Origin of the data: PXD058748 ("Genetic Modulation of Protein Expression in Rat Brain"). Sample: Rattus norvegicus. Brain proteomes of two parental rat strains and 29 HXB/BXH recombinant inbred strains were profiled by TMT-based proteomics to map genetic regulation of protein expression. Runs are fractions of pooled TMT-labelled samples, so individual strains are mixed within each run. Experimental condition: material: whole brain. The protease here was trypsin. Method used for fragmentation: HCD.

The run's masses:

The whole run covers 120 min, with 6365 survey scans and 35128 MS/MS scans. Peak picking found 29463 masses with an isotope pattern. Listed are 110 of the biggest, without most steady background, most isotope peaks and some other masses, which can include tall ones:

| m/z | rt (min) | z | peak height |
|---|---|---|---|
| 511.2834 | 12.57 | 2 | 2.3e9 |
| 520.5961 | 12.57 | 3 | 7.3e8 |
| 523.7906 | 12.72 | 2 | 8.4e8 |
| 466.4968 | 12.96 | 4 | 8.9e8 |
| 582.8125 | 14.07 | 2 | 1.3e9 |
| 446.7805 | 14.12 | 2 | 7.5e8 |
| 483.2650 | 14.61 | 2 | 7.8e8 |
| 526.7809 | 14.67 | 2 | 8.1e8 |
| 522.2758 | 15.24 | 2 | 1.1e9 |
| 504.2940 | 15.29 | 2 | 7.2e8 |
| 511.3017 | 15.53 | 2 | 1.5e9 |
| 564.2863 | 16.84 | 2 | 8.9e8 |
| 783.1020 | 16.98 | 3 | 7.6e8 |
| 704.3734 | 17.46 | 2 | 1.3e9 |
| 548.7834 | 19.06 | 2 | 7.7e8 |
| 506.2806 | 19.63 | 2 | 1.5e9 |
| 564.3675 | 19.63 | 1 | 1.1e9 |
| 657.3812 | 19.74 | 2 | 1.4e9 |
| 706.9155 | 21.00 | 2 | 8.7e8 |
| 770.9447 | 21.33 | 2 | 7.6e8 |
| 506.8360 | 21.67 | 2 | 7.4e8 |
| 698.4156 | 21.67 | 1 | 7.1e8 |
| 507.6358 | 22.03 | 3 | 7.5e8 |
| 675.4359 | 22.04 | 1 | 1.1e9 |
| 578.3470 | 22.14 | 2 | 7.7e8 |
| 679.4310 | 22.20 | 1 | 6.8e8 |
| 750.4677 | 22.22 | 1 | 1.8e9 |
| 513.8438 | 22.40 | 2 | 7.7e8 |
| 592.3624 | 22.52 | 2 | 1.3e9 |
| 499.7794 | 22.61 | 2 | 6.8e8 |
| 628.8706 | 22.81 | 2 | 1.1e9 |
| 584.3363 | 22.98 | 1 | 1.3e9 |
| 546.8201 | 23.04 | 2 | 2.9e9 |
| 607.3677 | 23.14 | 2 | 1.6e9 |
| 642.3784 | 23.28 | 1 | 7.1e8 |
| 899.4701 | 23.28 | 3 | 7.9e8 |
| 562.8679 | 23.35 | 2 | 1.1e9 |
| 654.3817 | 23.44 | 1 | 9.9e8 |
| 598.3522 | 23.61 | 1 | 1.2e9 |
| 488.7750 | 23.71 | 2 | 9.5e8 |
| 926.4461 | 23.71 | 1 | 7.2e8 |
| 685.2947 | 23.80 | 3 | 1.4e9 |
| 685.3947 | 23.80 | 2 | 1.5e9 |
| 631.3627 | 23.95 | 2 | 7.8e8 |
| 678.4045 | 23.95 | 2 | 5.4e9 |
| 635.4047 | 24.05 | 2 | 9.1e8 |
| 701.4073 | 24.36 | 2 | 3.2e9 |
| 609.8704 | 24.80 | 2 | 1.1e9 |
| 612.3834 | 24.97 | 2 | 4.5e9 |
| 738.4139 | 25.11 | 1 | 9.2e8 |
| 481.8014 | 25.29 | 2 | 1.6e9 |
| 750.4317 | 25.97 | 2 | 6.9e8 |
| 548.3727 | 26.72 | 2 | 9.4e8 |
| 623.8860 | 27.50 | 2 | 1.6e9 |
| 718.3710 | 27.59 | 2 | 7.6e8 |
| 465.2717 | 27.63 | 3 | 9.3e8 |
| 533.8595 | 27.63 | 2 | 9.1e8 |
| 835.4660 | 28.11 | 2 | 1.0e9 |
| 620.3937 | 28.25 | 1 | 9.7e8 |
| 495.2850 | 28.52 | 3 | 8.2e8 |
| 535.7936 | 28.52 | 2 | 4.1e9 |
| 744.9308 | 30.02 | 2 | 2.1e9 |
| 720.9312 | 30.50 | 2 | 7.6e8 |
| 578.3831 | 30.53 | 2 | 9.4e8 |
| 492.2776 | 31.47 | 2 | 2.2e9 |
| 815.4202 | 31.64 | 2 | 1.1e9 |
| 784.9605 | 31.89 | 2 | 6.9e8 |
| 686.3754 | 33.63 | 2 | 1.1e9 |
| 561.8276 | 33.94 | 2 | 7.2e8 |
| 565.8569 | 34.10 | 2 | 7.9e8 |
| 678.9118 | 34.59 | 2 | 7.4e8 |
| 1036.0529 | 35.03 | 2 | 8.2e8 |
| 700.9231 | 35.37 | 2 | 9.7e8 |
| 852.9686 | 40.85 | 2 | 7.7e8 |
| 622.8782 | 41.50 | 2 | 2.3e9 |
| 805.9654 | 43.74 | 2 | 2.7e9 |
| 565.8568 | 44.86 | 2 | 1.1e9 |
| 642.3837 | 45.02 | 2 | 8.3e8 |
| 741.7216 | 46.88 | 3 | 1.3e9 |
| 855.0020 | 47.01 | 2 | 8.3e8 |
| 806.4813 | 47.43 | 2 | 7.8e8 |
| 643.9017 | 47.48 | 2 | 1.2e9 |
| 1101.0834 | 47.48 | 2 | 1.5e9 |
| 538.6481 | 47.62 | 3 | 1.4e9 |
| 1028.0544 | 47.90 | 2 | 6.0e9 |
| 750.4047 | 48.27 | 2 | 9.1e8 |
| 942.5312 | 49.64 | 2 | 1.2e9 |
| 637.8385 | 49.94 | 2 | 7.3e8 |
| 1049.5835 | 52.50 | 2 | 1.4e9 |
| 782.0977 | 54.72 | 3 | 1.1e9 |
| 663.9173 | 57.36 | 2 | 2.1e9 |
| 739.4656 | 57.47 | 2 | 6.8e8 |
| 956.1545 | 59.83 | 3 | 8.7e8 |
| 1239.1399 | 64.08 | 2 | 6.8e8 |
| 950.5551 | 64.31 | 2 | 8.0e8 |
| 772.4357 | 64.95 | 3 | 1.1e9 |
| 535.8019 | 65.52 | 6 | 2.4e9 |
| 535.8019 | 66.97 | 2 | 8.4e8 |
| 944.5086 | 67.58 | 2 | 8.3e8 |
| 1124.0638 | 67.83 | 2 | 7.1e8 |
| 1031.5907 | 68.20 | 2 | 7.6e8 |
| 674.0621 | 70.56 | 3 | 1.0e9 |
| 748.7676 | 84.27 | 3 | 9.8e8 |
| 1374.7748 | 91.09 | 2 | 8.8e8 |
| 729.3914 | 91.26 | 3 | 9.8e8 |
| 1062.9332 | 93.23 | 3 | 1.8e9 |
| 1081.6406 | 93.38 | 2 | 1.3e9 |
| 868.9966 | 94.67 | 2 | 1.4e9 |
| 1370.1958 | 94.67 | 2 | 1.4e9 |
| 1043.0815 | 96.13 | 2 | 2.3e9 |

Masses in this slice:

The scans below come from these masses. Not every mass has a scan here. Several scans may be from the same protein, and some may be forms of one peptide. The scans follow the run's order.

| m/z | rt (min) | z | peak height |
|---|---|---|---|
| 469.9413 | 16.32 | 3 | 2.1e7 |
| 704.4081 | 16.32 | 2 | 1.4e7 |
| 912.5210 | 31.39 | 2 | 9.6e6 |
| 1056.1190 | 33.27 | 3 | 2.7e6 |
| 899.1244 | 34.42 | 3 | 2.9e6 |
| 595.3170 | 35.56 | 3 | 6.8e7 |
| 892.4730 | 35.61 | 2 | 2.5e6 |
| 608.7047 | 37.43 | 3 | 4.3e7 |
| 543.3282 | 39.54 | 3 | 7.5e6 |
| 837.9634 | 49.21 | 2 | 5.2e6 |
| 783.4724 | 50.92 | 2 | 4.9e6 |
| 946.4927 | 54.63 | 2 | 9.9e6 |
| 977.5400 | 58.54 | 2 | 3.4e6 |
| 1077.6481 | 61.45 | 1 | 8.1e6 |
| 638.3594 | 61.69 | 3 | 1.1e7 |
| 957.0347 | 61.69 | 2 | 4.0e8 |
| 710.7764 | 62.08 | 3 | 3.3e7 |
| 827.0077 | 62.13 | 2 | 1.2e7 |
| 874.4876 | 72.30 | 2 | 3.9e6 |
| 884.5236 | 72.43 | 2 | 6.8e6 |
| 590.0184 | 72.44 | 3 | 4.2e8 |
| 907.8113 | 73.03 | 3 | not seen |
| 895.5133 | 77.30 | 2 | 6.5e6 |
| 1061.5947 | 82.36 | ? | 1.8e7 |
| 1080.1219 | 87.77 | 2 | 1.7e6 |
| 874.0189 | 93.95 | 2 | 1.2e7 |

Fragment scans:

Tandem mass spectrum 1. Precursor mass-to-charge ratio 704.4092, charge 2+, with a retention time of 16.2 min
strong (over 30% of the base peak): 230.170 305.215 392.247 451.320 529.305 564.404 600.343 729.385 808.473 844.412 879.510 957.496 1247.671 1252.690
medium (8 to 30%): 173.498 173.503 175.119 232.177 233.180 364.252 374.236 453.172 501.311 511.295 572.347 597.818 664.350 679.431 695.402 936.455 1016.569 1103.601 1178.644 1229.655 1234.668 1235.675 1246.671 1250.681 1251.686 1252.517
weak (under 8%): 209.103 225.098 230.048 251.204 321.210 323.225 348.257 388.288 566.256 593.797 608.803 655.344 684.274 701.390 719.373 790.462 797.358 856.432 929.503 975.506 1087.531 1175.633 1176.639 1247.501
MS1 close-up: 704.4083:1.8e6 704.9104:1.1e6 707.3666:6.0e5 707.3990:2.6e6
Peak identities: internal HA 209.103 | intact tag 305.215 | a1 364.252 | b1 392.247 | y1 451.320 | internal HAED 453.172 | a2 501.311 | b2-H2O 511.295 | b2 529.305 | y2 564.404 | a3 572.347 | b3 600.343 | y3 679.431 | prec-H2O²⁺ 695.402 | a4 701.390 | b4 729.385 | y4-H2O 790.462 | y4 808.473 | b5 844.412 | y5 879.510 | a6 929.503 | b6 957.496 | y6 1016.569
Candidates, best first:
  (+304.21)-SHAEDLK(+304.21) - 0.99
Protein: Band 3 anion transport protein (Slc4a1, P23562)

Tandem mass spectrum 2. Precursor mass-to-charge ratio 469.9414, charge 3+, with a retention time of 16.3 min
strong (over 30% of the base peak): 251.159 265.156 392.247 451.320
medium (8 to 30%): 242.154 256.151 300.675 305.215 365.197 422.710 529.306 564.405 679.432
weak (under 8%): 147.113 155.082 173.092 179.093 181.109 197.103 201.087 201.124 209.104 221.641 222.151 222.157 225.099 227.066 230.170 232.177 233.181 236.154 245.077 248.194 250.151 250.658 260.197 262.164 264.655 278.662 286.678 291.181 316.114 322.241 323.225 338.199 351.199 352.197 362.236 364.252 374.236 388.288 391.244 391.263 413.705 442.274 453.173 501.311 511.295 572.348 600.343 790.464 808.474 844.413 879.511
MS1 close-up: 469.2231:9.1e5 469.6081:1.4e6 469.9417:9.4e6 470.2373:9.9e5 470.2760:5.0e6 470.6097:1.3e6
Same neutral mass as scan 1, at another charge and at about the same time. Recurring here: that scan's b2, b3, b5, y1, y2, y3, y4 and y5.
Peak identities: internal AE-CO 173.092 | internal HA-CO 181.109 | internal AE 201.087 | internal HA 209.104 | internal ED-H2O 227.066 | internal ED 245.077 | b2-H2O²⁺ 256.151 | b2²⁺ 265.156 | b3²⁺ 300.675 | intact tag 305.215 | internal AED 316.114 | a1 364.252 | b4²⁺ 365.197 | b1 392.247 | b5-H2O²⁺ 413.705 | b5²⁺ 422.710 | y1 451.320 | internal HAED 453.173 | a2 501.311 | b2-H2O 511.295 | b2 529.306 | y2 564.405 | a3 572.348 | b3 600.343 | y3 679.432 | y4-H2O 790.464 | y4 808.474 | b5 844.413 | y5 879.511
Candidates, best first:
  (+304.21)-SHAEDLK(+304.21) - 0.99
Protein: Band 3 anion transport protein (Slc4a1, P23562)

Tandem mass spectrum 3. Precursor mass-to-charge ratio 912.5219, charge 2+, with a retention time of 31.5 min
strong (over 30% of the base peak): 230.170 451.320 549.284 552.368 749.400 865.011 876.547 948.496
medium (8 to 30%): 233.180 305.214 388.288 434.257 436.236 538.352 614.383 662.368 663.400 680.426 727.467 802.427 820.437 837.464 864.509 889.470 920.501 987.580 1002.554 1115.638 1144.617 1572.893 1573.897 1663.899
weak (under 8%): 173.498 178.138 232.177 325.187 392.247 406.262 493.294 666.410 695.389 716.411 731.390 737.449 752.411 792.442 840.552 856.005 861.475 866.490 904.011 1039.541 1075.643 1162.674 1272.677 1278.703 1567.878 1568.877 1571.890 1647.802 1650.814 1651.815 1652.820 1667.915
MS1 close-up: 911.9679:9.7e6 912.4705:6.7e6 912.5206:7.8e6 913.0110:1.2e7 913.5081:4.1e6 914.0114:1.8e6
Peak identities: intact tag 305.214 | internal QPV 325.187 | a1 406.262 | b1 434.257 | y1 451.320 | b2 549.284 | y2 552.368 | b3 662.368 | y3-NH3 663.400 | y3 680.426 | b4-H2O 731.390 | b4 749.400 | a5 792.442 | b5-H2O 802.427 | b5 820.437 | y5 876.547 | prec-NH3²⁺ 904.011 | a6 920.501 | b6 948.496 | y6-NH3 987.580 | y7 1075.643 | b8 1144.617 | y8 1162.674 | b9 1272.677
Candidates, best first:
  (+304.21)-EDLSAQPVQTK(+304.21) - 0.99
Protein: Tight junction protein ZO-1 (Tjp1, A0A0G2K2P5)

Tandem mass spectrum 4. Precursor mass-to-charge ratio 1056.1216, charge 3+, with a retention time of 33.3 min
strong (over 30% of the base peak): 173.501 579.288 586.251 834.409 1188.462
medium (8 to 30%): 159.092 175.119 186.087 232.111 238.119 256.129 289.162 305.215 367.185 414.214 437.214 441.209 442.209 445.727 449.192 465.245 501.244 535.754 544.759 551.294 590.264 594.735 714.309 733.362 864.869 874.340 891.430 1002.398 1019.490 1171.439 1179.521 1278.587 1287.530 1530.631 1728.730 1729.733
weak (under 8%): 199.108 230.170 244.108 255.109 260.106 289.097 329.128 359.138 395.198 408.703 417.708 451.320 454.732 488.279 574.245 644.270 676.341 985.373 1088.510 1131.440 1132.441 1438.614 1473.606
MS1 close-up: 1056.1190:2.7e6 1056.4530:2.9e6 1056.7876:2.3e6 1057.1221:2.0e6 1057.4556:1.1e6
Peak identities: Imm-W 159.092 | y1 175.119 | internal GQ 186.087 | internal PT 199.108 | internal C(+57.02)V-CO 232.111 | internal PGT-H2O 238.119 | internal GW 244.108 | internal PGT 256.129 | internal C(+57.02)V 260.106 | internal QC(+57.02) 289.097 | y3 289.162 | intact tag 305.215 | internal C(+57.02)PT 359.138 | internal PGTGQ 441.209 | internal PTGW 442.209 | y4 449.192 | b1 465.245 | a2 551.294 | b2 579.288 | y5 586.251 | y10²⁺ 594.735 | y11²⁺ 644.270 | b3 676.341 | y6 714.309 | b4 733.362 | b5 834.409 | y15²⁺ 864.869 | y7 874.340 | b6 891.430 | y8-NH3 985.373 | y8 1002.398 | b7 1019.490 | y9 1131.440 | y9 iso1 1132.441 | y10-NH3 1171.439 | b8 1179.521 | y10 1188.462 | b9 1278.587 | y11 1287.530 | b10 1438.614 | y12 1473.606 | y13 1530.631 | y15 1728.730 | y15 iso1 1729.733
Candidates, best first:
  (+304.21)-C(+57.02)NPGTGQC(+57.02)VC(+57.02)PTGWVGEQC(+57.02)QHC(+57.02)GGR - 0.99
Protein: Attractin (Atrn, Q99J86)

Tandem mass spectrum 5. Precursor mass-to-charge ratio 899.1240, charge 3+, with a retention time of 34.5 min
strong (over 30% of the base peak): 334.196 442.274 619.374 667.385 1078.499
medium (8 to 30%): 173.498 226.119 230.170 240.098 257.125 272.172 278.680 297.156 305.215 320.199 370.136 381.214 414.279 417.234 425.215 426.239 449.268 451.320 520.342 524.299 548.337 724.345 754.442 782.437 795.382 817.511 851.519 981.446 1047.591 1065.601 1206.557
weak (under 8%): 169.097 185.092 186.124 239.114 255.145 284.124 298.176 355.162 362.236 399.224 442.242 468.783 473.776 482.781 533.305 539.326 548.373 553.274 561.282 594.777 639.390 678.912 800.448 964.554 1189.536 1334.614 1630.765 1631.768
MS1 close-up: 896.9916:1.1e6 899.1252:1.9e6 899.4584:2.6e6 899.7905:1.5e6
Peak identities: internal PA 169.097 | internal PS 185.092 | internal PQ 226.119 | y2-NH3 255.145 | internal QQ 257.125 | y2 272.172 | internal PGE 284.124 | internal PAQ 297.156 | internal PSL 298.176 | intact tag 305.215 | b3²⁺ 334.196 | internal PGEA 355.162 | internal PSLT 399.224 | a1 414.279 | b5-H2O²⁺ 417.234 | internal PAQQ 425.215 | b5²⁺ 426.239 | b1 442.274 | b6-H2O²⁺ 473.776 | b6²⁺ 482.781 | b7-H2O²⁺ 524.299 | b7²⁺ 533.305 | b2 539.326 | internal PAQQQ 553.274 | y5 561.282 | y11-H2O²⁺ 594.777 | a3 639.390 | b3 667.385 | y6 724.345 | y7 795.382 | b6 964.554 | y9 981.446 | b7-H2O 1047.591 | b7 1065.601 | y10 1078.499 | y11-NH3 1189.536 | y11 1206.557 | y12 1334.614 | y15 1630.765 | y15 iso1 1631.768
Candidates, best first:
  (+304.21)-HPQPSLTPAQQQPGEAYSAMPR - 0.99
Protein: Angiomotin (Amot, A0A0G2JX94)

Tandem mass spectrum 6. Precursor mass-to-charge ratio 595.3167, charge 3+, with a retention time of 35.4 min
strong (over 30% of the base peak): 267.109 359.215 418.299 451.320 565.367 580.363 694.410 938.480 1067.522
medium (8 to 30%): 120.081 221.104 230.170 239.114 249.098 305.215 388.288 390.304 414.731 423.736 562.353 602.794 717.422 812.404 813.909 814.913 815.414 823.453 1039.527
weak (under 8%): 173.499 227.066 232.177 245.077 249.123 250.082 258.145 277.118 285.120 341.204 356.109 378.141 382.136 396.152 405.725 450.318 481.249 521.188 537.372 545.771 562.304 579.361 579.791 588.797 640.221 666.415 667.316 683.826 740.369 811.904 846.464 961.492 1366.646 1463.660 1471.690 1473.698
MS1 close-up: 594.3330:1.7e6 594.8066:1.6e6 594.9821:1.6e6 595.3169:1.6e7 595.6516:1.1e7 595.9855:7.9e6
Peak identities: Imm-F 120.081 | internal ED-H2O 227.066 | internal EH-CO 239.114 | internal ED 245.077 | internal EH-H2O 249.098 | internal FE-CO 249.123 | internal EH 267.109 | internal FE 277.118 | intact tag 305.215 | y3²⁺ 359.215 | internal EHE-H2O 378.141 | internal DEH 382.136 | a1 390.304 | internal EHE 396.152 | y4-H2O²⁺ 414.731 | b1 418.299 | y4²⁺ 423.736 | y1 451.320 | y5²⁺ 481.249 | internal FEED 521.188 | a2 537.372 | y6²⁺ 545.771 | y2-H2O 562.353 | b2 565.367 | y2 580.363 | b7²⁺ 602.794 | a3 666.415 | b8²⁺ 667.316 | y8²⁺ 683.826 | b3 694.410 | y3 717.422 | b4 823.453 | y4 846.464 | b5 938.480 | y5 961.492 | a6 1039.527 | b6 1067.522 | y8 1366.646
Candidates, best first:
  (+304.21)-LFEEDEHEK(+304.21) - 0.99
Protein: Paralemmin A kinase anchor protein (Pakap, A0A8I6ADB4)

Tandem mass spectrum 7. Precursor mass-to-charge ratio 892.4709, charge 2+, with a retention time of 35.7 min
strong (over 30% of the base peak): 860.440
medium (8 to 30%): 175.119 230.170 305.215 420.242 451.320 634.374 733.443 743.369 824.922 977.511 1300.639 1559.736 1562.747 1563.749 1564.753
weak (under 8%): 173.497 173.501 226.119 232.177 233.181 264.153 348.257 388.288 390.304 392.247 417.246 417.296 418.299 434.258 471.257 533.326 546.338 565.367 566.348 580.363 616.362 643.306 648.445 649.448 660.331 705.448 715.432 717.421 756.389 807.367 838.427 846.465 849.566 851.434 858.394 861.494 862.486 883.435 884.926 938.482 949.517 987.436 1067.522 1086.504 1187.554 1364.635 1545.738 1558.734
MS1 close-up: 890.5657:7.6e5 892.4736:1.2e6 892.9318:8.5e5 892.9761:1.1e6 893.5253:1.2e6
Same neutral mass as scan 6, at another charge and at about the same time. Shared peaks include that scan's b1, b2, b5, b6, y1, y2, y3 and y4.
Peak identities: intact tag 305.215 | a1 390.304 | b1 418.299 | y1 451.320 | b2 565.367 | y2 580.363 | y3 717.421 | y4 846.465 | b5 938.482 | b6 1067.522
Candidates, best first:
  (+304.21)-LFEEDEHEK(+304.21) - 0.90
Protein: Paralemmin A kinase anchor protein (Pakap, A0A8I6ADB4)
Probable co-eluting peptide: (+304.21)-DITVEDM(+15.99)NELER (2+, m/z 892.44): y1 175.119 | y3 417.246 | b2 533.326 | b3 634.374 | y5 660.331 | b4 733.443 | y6 807.367 | b5 862.486 | b6 977.511 | y11 1364.635

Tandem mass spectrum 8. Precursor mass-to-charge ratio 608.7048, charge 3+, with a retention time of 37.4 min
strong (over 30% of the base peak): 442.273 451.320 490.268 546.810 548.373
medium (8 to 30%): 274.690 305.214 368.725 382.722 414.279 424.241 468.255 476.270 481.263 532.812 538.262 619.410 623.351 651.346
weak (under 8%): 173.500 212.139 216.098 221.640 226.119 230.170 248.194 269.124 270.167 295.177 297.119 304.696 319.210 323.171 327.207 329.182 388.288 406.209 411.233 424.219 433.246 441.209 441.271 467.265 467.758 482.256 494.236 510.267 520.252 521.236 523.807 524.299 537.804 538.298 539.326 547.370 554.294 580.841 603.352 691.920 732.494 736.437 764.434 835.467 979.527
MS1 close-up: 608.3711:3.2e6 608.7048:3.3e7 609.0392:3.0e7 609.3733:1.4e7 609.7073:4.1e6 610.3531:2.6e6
Peak identities: internal TN 216.098 | b1²⁺ 221.640 | internal PQ 226.119 | b2²⁺ 270.167 | y2²⁺ 274.690 | intact tag 305.214 | internal PPQ 323.171 | internal TNL 329.182 | b4²⁺ 382.722 | a1 414.279 | internal PPQT 424.219 | b5-H2O²⁺ 424.241 | b5²⁺ 433.246 | internal PQTN 441.209 | b1 442.273 | y1 451.320 | b6-H2O²⁺ 481.263 | b6²⁺ 490.268 | b7-H2O²⁺ 537.804 | internal PPQTN 538.262 | b7-NH3²⁺ 538.298 | b2 539.326 | b7²⁺ 546.810 | y2 548.373 | internal PQTNL 554.294 | b8²⁺ 603.352 | y3 619.410 | internal PPQTNL 651.346 | y10²⁺ 691.920 | y4 732.494 | a4 736.437 | b4 764.434 | b6 979.527
Candidates, best first:
  (+304.21)-HPPQTNLLAPK(+304.21) - 0.99
Protein: Protein-tyrosine kinase 2-beta (Ptk2b, P70600)

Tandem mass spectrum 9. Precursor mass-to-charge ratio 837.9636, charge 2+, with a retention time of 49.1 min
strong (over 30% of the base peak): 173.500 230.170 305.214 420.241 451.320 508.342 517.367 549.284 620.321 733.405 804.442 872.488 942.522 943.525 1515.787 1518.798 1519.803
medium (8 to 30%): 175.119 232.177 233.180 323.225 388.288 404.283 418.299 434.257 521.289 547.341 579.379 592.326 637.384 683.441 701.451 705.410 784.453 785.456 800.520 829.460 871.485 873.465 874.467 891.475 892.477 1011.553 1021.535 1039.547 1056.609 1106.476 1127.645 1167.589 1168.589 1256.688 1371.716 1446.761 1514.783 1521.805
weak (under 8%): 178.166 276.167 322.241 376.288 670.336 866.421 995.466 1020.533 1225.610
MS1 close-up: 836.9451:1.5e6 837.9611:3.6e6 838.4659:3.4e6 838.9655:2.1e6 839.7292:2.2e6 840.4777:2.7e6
Peak identities: intact tag 305.214 | b1 420.241 | y1 451.320 | y2 508.342 | a2 521.289 | b2 549.284 | a3 592.326 | b3 620.321 | y3 637.384 | a4 705.410 | b4 733.405 | y4 784.453 | b5 804.442 | y5 871.485 | y5 iso1 872.488 | b6-H2O 873.465 | b6 891.475 | b6 iso1 892.477 | y6 942.522 | y6 iso1 943.525 | b7-H2O 1020.533 | b8 1167.589
Candidates, best first:
  (+304.21)-DEAIASFEGK(+304.21) - 0.99
Protein: RUN and FYVE domain-containing protein 1 (Rufy1, F1LR42)

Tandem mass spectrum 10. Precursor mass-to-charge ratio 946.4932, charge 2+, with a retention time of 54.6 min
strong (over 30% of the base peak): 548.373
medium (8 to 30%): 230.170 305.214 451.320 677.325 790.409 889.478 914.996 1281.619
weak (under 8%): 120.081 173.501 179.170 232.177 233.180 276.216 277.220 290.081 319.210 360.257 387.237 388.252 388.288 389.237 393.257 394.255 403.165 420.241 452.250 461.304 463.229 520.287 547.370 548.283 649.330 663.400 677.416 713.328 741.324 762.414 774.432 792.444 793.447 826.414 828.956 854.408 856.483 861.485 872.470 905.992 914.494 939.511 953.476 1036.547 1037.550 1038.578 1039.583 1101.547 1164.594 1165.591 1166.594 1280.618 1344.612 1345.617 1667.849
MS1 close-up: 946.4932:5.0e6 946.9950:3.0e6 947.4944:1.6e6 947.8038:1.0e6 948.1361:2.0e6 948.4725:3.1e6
Peak identities: Imm-F 120.081 | internal C(+57.02)E 290.081 | intact tag 305.214 | internal C(+57.02)EI 403.165 | y1 451.320 | b1 452.250 | b2-CH4SO 548.283 | y2 548.373 | y3 663.400 | b3-CH4SO 677.325 | a3 713.328 | b3 741.324 | y4-H2O 774.432 | b4-CH4SO 790.409 | y4 792.444 | a4 826.414 | b4 854.408 | b5-CH4SO 889.478 | prec-CH4SO²⁺ 914.494 | y5 939.511 | b5 953.476 | b6-CH4SO 1036.547 | y6 1038.578 | b7-CH4SO 1165.591 | b7-CH4SO iso1 1166.594 | b8-CH4SO 1280.618 | b8 1344.612
Candidates, best first:
  (+304.21)-M(+15.99)C(+57.02)EIVFEDPK(+304.21) - 0.99
Protein: Bifunctional glutamate/proline--tRNA ligase (Eprs1, A0A8I6GJ92)

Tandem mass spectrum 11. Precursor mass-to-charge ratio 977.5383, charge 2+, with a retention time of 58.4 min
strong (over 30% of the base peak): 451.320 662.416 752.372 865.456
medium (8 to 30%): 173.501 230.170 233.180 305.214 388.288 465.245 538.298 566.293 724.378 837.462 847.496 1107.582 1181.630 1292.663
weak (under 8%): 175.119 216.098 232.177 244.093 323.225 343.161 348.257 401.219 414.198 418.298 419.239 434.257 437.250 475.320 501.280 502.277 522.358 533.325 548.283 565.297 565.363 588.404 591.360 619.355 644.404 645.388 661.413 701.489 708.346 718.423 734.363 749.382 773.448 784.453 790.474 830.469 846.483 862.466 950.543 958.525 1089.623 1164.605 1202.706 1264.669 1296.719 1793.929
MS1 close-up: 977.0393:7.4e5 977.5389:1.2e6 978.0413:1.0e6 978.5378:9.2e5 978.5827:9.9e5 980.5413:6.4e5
Peak identities: intact tag 305.214 | internal TWL 401.219 | a1 437.250 | y1 451.320 | b1 465.245 | a2 538.298 | b2-H2O 548.283 | y2 565.363 | b2 566.293 | y3-H2O 644.404 | y3-NH3 645.388 | y3 662.416 | a3 724.378 | b3-H2O 734.363 | b3 752.372 | y4-NH3 773.448 | y4 790.474 | y5-NH3 830.469 | a4 837.462 | y5 847.496 | b4 865.456 | y6-H2O 958.525 | y7 1089.623 | b6 1107.582 | b7 1164.605 | y8 1202.706 | a8 1264.669 | b8 1292.663
Candidates, best first:
  (+304.21)-C(+57.02)TWLIEGQPNK(+304.21) - 0.99
Protein: Attractin (Atrn, Q99J86)

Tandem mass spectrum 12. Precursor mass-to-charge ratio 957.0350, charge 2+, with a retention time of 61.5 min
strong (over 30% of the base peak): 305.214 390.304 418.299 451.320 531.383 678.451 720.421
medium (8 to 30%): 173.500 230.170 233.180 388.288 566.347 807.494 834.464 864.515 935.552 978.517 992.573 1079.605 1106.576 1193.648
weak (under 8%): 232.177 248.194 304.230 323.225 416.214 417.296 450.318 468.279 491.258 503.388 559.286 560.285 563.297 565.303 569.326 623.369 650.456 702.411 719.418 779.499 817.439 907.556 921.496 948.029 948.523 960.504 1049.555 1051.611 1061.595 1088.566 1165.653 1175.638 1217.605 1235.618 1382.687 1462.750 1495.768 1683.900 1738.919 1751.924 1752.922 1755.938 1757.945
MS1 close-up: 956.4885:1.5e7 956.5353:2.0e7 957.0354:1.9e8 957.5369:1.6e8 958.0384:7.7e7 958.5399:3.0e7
Peak identities: intact tag 305.214 | a1 390.304 | b1 418.299 | y1 451.320 | a2 503.388 | b2 531.383 | y2 566.347 | y3 623.369 | a3 650.456 | b3 678.451 | y4-H2O 702.411 | y4 720.421 | a4 779.499 | b4 807.494 | y5-NH3 817.439 | y5 834.464 | b5 864.515 | a6 907.556 | y6 921.496 | b6 935.552 | prec-H2O²⁺ 948.029 | prec-NH3²⁺ 948.523 | y7-H2O 960.504 | y7 978.517 | b7 992.573 | y8 1049.555 | a8 1051.611 | b8-H2O 1061.595 | b8 1079.605 | y9-H2O 1088.566 | y9 1106.576 | a9 1165.653 | b9-H2O 1175.638 | b9 1193.648 | y10-H2O 1217.605 | y10 1235.618 | y11 1382.687 | b12 1462.750 | y12 1495.768
Candidates, best first:
  (+304.21)-LLFEGAGSNPGDK(+304.21) - 0.99
Protein: ATPase H+ transporting V0 subunit D1 (Atp6v0d1, F7FFW7)

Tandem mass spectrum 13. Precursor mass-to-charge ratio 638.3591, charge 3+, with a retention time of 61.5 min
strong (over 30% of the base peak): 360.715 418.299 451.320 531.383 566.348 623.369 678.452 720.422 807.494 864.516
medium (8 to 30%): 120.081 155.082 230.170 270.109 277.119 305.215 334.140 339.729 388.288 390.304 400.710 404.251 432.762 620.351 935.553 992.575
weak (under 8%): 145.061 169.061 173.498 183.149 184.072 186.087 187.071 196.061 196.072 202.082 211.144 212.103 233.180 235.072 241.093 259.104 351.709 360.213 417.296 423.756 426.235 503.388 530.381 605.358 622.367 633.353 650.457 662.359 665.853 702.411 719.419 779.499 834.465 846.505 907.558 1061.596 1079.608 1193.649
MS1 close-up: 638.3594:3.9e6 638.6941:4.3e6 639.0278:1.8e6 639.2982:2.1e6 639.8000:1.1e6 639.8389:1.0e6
Same neutral mass as scan 12, at another charge and at about the same time. Shared peaks include scan 12's b7, b8, b9, y1, y2, y3, y4 and y5.
Peak identities: Imm-F 120.081 | internal GS 145.061 | internal PG 155.082 | internal EG-H2O 169.061 | internal SN-H2O 184.072 | internal GAG 186.087 | internal EG 187.071 | internal SN 202.082 | internal NP 212.103 | internal GSN-H2O 241.093 | internal GSN 259.104 | internal PGD 270.109 | internal FE 277.119 | intact tag 305.215 | internal FEG 334.140 | y4-H2O²⁺ 351.709 | y4²⁺ 360.715 | a1 390.304 | b1 418.299 | y1 451.320 | a2 503.388 | b2 531.383 | y2 566.348 | y3-H2O 605.358 | y3 623.369 | a3 650.457 | b3 678.452 | y4-H2O 702.411 | y4 720.422 | a4 779.499 | b4 807.494 | y5 834.465 | b5-H2O 846.505 | b5 864.516 | a6 907.558 | b6 935.553 | b7 992.575 | b8-H2O 1061.596 | b8 1079.608 | b9 1193.649
Candidates, best first:
  (+304.21)-LLFEGAGSNPGDK(+304.21) - 0.99
Protein: ATPase H+ transporting V0 subunit D1 (Atp6v0d1, F7FFW7)

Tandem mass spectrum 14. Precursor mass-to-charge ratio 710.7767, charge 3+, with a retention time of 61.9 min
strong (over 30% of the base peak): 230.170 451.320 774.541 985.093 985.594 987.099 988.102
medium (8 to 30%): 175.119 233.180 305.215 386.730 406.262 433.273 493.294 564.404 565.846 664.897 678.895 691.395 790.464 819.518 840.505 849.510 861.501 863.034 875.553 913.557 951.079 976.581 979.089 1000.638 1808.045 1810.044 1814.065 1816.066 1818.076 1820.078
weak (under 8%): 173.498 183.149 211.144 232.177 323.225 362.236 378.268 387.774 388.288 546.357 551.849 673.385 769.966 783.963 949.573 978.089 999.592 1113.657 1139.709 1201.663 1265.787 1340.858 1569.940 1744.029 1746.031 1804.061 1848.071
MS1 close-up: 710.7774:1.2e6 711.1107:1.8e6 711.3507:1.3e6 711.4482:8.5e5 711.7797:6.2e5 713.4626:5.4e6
Peak identities: intact tag 305.215 | a1 378.268 | y4²⁺ 387.774 | b1 406.262 | y1 451.320 | b2 493.294 | y2 564.404 | b8²⁺ 565.846 | b4-H2O 673.385 | b10²⁺ 678.895 | b4 691.395 | y4 774.541 | b12²⁺ 783.963 | b5 790.464 | y12²⁺ 819.518 | b13²⁺ 840.505 | b6 861.501 | y13²⁺ 863.034 | y6 1000.638 | b8-NH3 1113.657 | y7-NH3 1139.709 | y9 1340.858
Candidates, best first:
  (+304.21)-TSPTVALRPEPLLK(+304.21) - 0.99
Protein: Disks large-associated protein 2 (Dlgap2, P97837)

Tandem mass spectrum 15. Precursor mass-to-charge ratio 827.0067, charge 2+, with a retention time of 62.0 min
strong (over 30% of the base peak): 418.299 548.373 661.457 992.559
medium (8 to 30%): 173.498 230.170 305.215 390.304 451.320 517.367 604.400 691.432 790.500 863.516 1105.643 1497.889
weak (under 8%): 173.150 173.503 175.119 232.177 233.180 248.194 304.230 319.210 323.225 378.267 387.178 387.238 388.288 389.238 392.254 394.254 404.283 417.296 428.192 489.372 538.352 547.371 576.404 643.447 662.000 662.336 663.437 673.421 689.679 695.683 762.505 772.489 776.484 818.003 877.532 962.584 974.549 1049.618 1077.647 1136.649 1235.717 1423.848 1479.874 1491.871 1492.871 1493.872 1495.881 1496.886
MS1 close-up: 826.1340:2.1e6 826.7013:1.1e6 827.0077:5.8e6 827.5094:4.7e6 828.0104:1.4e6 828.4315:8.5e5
Peak identities: intact tag 305.215 | a1 390.304 | b1 418.299 | y1 451.320 | a2 489.372 | b2 517.367 | y2 548.373 | a3 576.404 | b3 604.400 | y3-H2O 643.447 | y3 661.457 | a4 663.437 | b4-H2O 673.421 | b4 691.432 | a5 762.505 | b5-H2O 772.489 | y4 776.484 | b5 790.500 | prec-H2O²⁺ 818.003 | y5 863.516 | b6 877.532 | y6 962.584 | b7-H2O 974.549 | b7 992.559 | y7 1049.618 | a8 1077.647 | b8 1105.643 | y8 1136.649 | y9 1235.717
Candidates, best first:
  (+304.21)-LVSSVSDLPK(+304.21) - 0.99
Protein: Hydroxymethylglutaryl-CoA synthase, mitochondrial (Hmgcs2, P22791)

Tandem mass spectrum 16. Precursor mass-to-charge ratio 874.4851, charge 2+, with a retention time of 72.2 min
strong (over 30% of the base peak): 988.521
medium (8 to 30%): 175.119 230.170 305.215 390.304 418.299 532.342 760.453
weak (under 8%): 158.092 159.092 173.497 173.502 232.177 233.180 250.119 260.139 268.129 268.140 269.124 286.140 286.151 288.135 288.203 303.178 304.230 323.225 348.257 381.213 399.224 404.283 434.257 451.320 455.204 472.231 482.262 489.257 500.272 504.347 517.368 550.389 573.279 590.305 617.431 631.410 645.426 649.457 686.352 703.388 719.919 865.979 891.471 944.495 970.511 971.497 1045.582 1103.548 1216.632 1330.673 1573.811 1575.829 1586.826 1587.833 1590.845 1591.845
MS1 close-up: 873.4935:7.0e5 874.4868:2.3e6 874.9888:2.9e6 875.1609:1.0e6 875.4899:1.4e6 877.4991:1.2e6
Peak identities: y1-NH3 158.092 | Imm-W 159.092 | y1 175.119 | internal TW-CO 260.139 | internal PST-H2O 268.129 | internal PST 286.140 | y2-NH3 286.151 | internal TW 288.135 | y2 303.178 | intact tag 305.215 | a1 390.304 | internal PSTI 399.224 | b1 418.299 | y3-NH3 472.231 | y3 489.257 | internal PSTIT 500.272 | a2 504.347 | b2 532.342 | y4-NH3 573.279 | y4 590.305 | a3 617.431 | b3 645.426 | internal PSTITW 686.352 | y5 703.388 | b4 760.453 | prec-NH3²⁺ 865.979 | y7 891.471 | y8-H2O 970.511 | y8-NH3 971.497 | y8 988.521 | b7 1045.582 | y9 1103.548 | y10 1216.632 | y11 1330.673
Candidates, best first:
  (+304.21)-LNIDPSTITWQR - 0.99
Protein: Monofunctional C1-tetrahydrofolate synthase, mitochondrial (Mthfd1l, B2GUZ3)

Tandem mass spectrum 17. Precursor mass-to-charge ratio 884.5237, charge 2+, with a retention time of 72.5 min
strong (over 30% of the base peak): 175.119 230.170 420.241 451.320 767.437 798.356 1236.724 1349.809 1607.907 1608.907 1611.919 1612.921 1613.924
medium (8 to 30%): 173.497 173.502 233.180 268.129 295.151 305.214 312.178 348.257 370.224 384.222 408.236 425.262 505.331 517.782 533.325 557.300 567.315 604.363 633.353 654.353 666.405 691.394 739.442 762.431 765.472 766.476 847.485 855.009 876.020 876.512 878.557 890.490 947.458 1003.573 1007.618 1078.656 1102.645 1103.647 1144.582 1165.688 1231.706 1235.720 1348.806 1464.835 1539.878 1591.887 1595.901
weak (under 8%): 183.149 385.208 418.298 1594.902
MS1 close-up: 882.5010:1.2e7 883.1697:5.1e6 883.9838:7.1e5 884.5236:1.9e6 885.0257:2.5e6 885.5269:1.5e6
Peak identities: y1 175.119 | y2-NH3 295.151 | intact tag 305.214 | y2 312.178 | y3-NH3 408.236 | b1 420.241 | y3 425.262 | a2 505.331 | b2 533.325 | b3 604.363 | y5 666.405 | b4 691.394 | b5 762.431 | y6 765.472 | y7 878.557 | b6 890.490 | b7 1003.573 | b8 1102.645 | b8 iso1 1103.647 | y11 1235.720 | y12 1348.806
Candidates, best first:
  (+304.21)-DLASAQLVQILHR - 0.99
Protein: Rap1 GTPase-GDP dissociation stimulator 1 (Rap1gds1, A0A0G2K1D2)

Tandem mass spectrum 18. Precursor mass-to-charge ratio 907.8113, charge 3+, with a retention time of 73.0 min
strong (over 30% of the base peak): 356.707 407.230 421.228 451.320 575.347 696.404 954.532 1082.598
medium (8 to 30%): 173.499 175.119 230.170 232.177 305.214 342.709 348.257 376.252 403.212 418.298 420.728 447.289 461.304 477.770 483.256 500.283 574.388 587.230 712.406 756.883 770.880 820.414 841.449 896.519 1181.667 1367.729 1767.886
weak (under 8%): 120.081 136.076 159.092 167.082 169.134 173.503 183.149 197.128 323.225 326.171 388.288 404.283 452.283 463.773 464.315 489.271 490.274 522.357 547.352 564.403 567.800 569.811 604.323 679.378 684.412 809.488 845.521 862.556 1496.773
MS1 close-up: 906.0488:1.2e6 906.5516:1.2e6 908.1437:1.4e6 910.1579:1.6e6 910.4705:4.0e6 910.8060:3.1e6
Peak identities: Imm-W 159.092 | internal PV-CO 169.134 | y1 175.119 | internal PV 197.128 | intact tag 305.214 | internal PVE 326.171 | a1 348.257 | b4²⁺ 356.707 | b1 376.252 | b5²⁺ 421.228 | b2 447.289 | b6²⁺ 477.770 | y4-NH3 483.256 | y4 500.283 | a3 547.352 | b8²⁺ 569.811 | b3 575.347 | internal PSSEGE 587.230 | b9-H2O²⁺ 604.323 | y6-NH3 679.378 | a4 684.412 | y6 696.404 | b4 712.406 | b12²⁺ 770.880 | y7 809.488 | b13²⁺ 820.414 | b5 841.449 | y8 896.519 | b6 954.532 | y9 1082.598 | y10 1181.667 | y12 1367.729 | y13 1496.773 | y16 1767.886
Candidates, best first:
  (+304.21)-AAQHELPSSEGEVWSLPVPVER - 0.99
Protein: Katanin p60 ATPase-containing subunit A1 (Katna1, Q6E0V2)

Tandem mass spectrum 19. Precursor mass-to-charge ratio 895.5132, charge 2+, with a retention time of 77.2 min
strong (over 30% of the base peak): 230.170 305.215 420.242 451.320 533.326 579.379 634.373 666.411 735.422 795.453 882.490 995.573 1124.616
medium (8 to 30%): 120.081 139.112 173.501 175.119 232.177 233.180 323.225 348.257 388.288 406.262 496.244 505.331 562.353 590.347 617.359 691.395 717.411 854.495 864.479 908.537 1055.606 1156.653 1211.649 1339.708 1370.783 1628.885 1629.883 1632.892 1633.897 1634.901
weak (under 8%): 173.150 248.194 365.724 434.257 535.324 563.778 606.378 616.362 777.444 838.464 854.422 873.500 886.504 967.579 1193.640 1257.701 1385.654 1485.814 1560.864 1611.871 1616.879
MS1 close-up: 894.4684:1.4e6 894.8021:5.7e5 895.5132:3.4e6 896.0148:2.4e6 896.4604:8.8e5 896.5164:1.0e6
Peak identities: Imm-F 120.081 | intact tag 305.215 | b1 420.242 | y1 451.320 | a2 505.331 | b2 533.326 | y2-NH3 562.353 | y2 579.379 | a3 606.378 | b3-H2O 616.362 | b3 634.373 | y3 666.411 | b4-H2O 717.411 | b4 735.422 | y4-H2O 777.444 | y4 795.453 | a5 854.495 | b5-H2O 864.479 | b5 882.490 | prec-H2O²⁺ 886.504 | y5 908.537 | a6 967.579 | b6 995.573 | y6 1055.606 | b7 1124.616 | y7 1156.653 | b8-H2O 1193.640 | b8 1211.649 | y8 1257.701 | b9 1339.708 | y9 1370.783
Candidates, best first:
  (+304.21)-DLTTFLESQK(+304.21) - 0.99
Protein: Serine/threonine-protein kinase TAO3 (Taok3, Q53UA7)

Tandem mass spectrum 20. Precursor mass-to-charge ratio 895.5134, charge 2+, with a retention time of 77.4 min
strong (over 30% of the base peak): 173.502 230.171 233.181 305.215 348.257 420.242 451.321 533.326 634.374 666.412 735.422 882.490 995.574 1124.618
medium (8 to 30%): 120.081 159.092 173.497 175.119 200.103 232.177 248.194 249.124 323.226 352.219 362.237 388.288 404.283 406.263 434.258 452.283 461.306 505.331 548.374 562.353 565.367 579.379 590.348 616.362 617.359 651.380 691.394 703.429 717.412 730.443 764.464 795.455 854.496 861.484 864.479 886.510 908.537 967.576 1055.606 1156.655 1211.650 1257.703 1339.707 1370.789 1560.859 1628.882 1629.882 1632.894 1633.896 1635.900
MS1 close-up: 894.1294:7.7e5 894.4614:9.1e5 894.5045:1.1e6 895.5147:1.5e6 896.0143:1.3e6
Same precursor as scan 19 and at about the same time. Shared peaks include scan 19's y2, y3, y4, y5, y6, y7, y8 and y9.
Peak identities: Imm-F 120.081 | internal TF 249.124 | intact tag 305.215 | b1 420.242 | y1 451.321 | a2 505.331 | b2 533.326 | y2-NH3 562.353 | y2 579.379 | b3-H2O 616.362 | b3 634.374 | y3 666.412 | b4-H2O 717.412 | b4 735.422 | y4 795.455 | a5 854.496 | b5-H2O 864.479 | b5 882.490 | prec-H2O²⁺ 886.510 | y5 908.537 | a6 967.576 | b6 995.574 | y6 1055.606 | b7 1124.618 | y7 1156.655 | b8 1211.650 | y8 1257.703 | b9 1339.707 | y9 1370.789
Candidates, best first:
  (+304.21)-DLTTFLESQK(+304.21) - 0.99
Protein: Serine/threonine-protein kinase TAO3 (Taok3, Q53UA7)

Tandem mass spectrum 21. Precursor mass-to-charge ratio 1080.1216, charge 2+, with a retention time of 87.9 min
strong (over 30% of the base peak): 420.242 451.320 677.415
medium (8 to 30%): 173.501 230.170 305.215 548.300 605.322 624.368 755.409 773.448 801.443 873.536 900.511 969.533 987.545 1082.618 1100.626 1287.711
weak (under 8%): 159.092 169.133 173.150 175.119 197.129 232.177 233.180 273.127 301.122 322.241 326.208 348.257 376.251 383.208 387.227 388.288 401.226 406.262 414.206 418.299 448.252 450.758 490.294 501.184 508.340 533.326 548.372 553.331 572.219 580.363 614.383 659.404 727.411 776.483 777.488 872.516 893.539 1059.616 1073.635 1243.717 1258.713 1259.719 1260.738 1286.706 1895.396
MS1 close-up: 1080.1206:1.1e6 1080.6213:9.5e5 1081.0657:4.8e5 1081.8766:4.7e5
Peak identities: Imm-W 159.092 | internal PV-CO 169.133 | internal PV 197.129 | intact tag 305.215 | internal WPV 383.208 | b1 420.242 | y1 451.320 | b2 548.300 | y2 580.363 | b3 605.322 | y3-H2O 659.404 | y3 677.415 | a5 773.448 | y4 776.483 | b5 801.443 | a6 872.516 | y5 873.536 | b6 900.511 | b7-H2O 969.533 | b7 987.545 | y6 1059.616 | b8-H2O 1082.618 | b8 1100.626 | a9 1258.713 | a9 iso1 1259.719 | b9 1286.706 | b9 iso1 1287.711
Candidates, best first:
  (+304.21)-DQGPVVSLWPVPEK(+304.21) - 0.99
Protein: Glycerophosphocholine cholinephosphodiesterase ENPP6 (Enpp6, B0BND0)

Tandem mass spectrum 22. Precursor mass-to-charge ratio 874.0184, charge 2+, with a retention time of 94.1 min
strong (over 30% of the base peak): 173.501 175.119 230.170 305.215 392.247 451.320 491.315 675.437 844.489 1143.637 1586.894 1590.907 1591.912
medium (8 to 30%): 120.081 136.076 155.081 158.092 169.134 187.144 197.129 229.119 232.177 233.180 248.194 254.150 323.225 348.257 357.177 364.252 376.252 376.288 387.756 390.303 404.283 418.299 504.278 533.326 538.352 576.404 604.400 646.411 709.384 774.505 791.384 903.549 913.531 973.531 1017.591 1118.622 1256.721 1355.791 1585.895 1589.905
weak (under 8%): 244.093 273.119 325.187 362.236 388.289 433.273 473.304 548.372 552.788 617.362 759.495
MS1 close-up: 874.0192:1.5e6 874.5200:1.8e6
Peak identities: y1-NH3 158.092 | y1 175.119 | y2-NH3 273.119 | intact tag 305.215 | internal ENL 357.177 | a1 364.252 | b1 392.247 | b2-H2O 473.304 | b2 491.315 | y4 504.278 | a3 576.404 | b3 604.400 | y5 617.362 | b4 675.437 | b5 774.505 | y7 844.489 | b6 903.549 | y8 973.531 | b7 1017.591 | y10 1143.637 | y11 1256.721 | y12 1355.791
Candidates, best first:
  (+304.21)-SVLAVENLLTLDR - 0.99
Protein: Kinesin family member 13B (Kif13b, A0ABK0LK29)

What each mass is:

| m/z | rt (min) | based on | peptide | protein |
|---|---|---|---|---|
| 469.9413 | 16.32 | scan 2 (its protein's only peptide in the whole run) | (+304.21)-SHAEDLK(+304.21) | Slc4a1 (rests on one peptide) |
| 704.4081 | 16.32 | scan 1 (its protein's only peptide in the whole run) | (+304.21)-SHAEDLK(+304.21) | Slc4a1 (rests on one peptide) |
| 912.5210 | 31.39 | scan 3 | (+304.21)-EDLSAQPVQTK(+304.21) | Tjp1 |
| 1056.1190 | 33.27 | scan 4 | (+304.21)-C(+57.02)NPGTGQC(+57.02)VC(+57.02)PTGWVGEQC(+57.02)QHC(+57.02)GGR | Atrn |
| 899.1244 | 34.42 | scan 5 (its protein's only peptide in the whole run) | (+304.21)-HPQPSLTPAQQQPGEAYSAMPR | Amot (rests on one peptide) |
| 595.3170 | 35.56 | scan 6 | (+304.21)-LFEEDEHEK(+304.21) | Pakap |
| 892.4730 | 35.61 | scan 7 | (+304.21)-LFEEDEHEK(+304.21) | Pakap |
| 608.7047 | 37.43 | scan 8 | (+304.21)-HPPQTNLLAPK(+304.21) | Ptk2b |
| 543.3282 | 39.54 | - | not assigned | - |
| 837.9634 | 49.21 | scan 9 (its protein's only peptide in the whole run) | (+304.21)-DEAIASFEGK(+304.21) | Rufy1 (rests on one peptide) |
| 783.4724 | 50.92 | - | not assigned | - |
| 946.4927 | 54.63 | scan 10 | (+304.21)-M(+15.99)C(+57.02)EIVFEDPK(+304.21) | Eprs1 |
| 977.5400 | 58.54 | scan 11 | (+304.21)-C(+57.02)TWLIEGQPNK(+304.21) | Atrn |
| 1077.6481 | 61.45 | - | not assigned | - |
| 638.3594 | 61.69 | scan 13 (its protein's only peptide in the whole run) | (+304.21)-LLFEGAGSNPGDK(+304.21) | Atp6v0d1 (rests on one peptide) |
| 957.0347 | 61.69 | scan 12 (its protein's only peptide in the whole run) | (+304.21)-LLFEGAGSNPGDK(+304.21) | Atp6v0d1 (rests on one peptide) |
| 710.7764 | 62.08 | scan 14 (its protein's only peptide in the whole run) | (+304.21)-TSPTVALRPEPLLK(+304.21) | Dlgap2 (rests on one peptide) |
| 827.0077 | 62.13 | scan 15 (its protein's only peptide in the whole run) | (+304.21)-LVSSVSDLPK(+304.21) | Hmgcs2 (rests on one peptide) |
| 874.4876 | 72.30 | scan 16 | (+304.21)-LNIDPSTITWQR | Mthfd1l |
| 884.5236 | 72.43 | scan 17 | (+304.21)-DLASAQLVQILHR | Rap1gds1 |
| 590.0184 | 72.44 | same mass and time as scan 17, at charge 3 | (+304.21)-DLASAQLVQILHR | Rap1gds1 |
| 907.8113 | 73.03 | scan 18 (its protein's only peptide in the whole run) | (+304.21)-AAQHELPSSEGEVWSLPVPVER | Katna1 (rests on one peptide) |
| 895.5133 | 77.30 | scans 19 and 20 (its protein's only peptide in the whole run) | (+304.21)-DLTTFLESQK(+304.21) | Taok3 (rests on one peptide) |
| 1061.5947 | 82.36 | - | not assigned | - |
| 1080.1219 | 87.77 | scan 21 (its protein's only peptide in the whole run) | (+304.21)-DQGPVVSLWPVPEK(+304.21) | Enpp6 (rests on one peptide) |
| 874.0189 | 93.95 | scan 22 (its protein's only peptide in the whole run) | (+304.21)-SVLAVENLLTLDR | Kif13b (rests on one peptide) |

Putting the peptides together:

- Scans 4 and 11: 2 peptides of Attractin (Atrn, Q99J86). These scans cover residues 114-138 and 161-171 of its 1432 residues.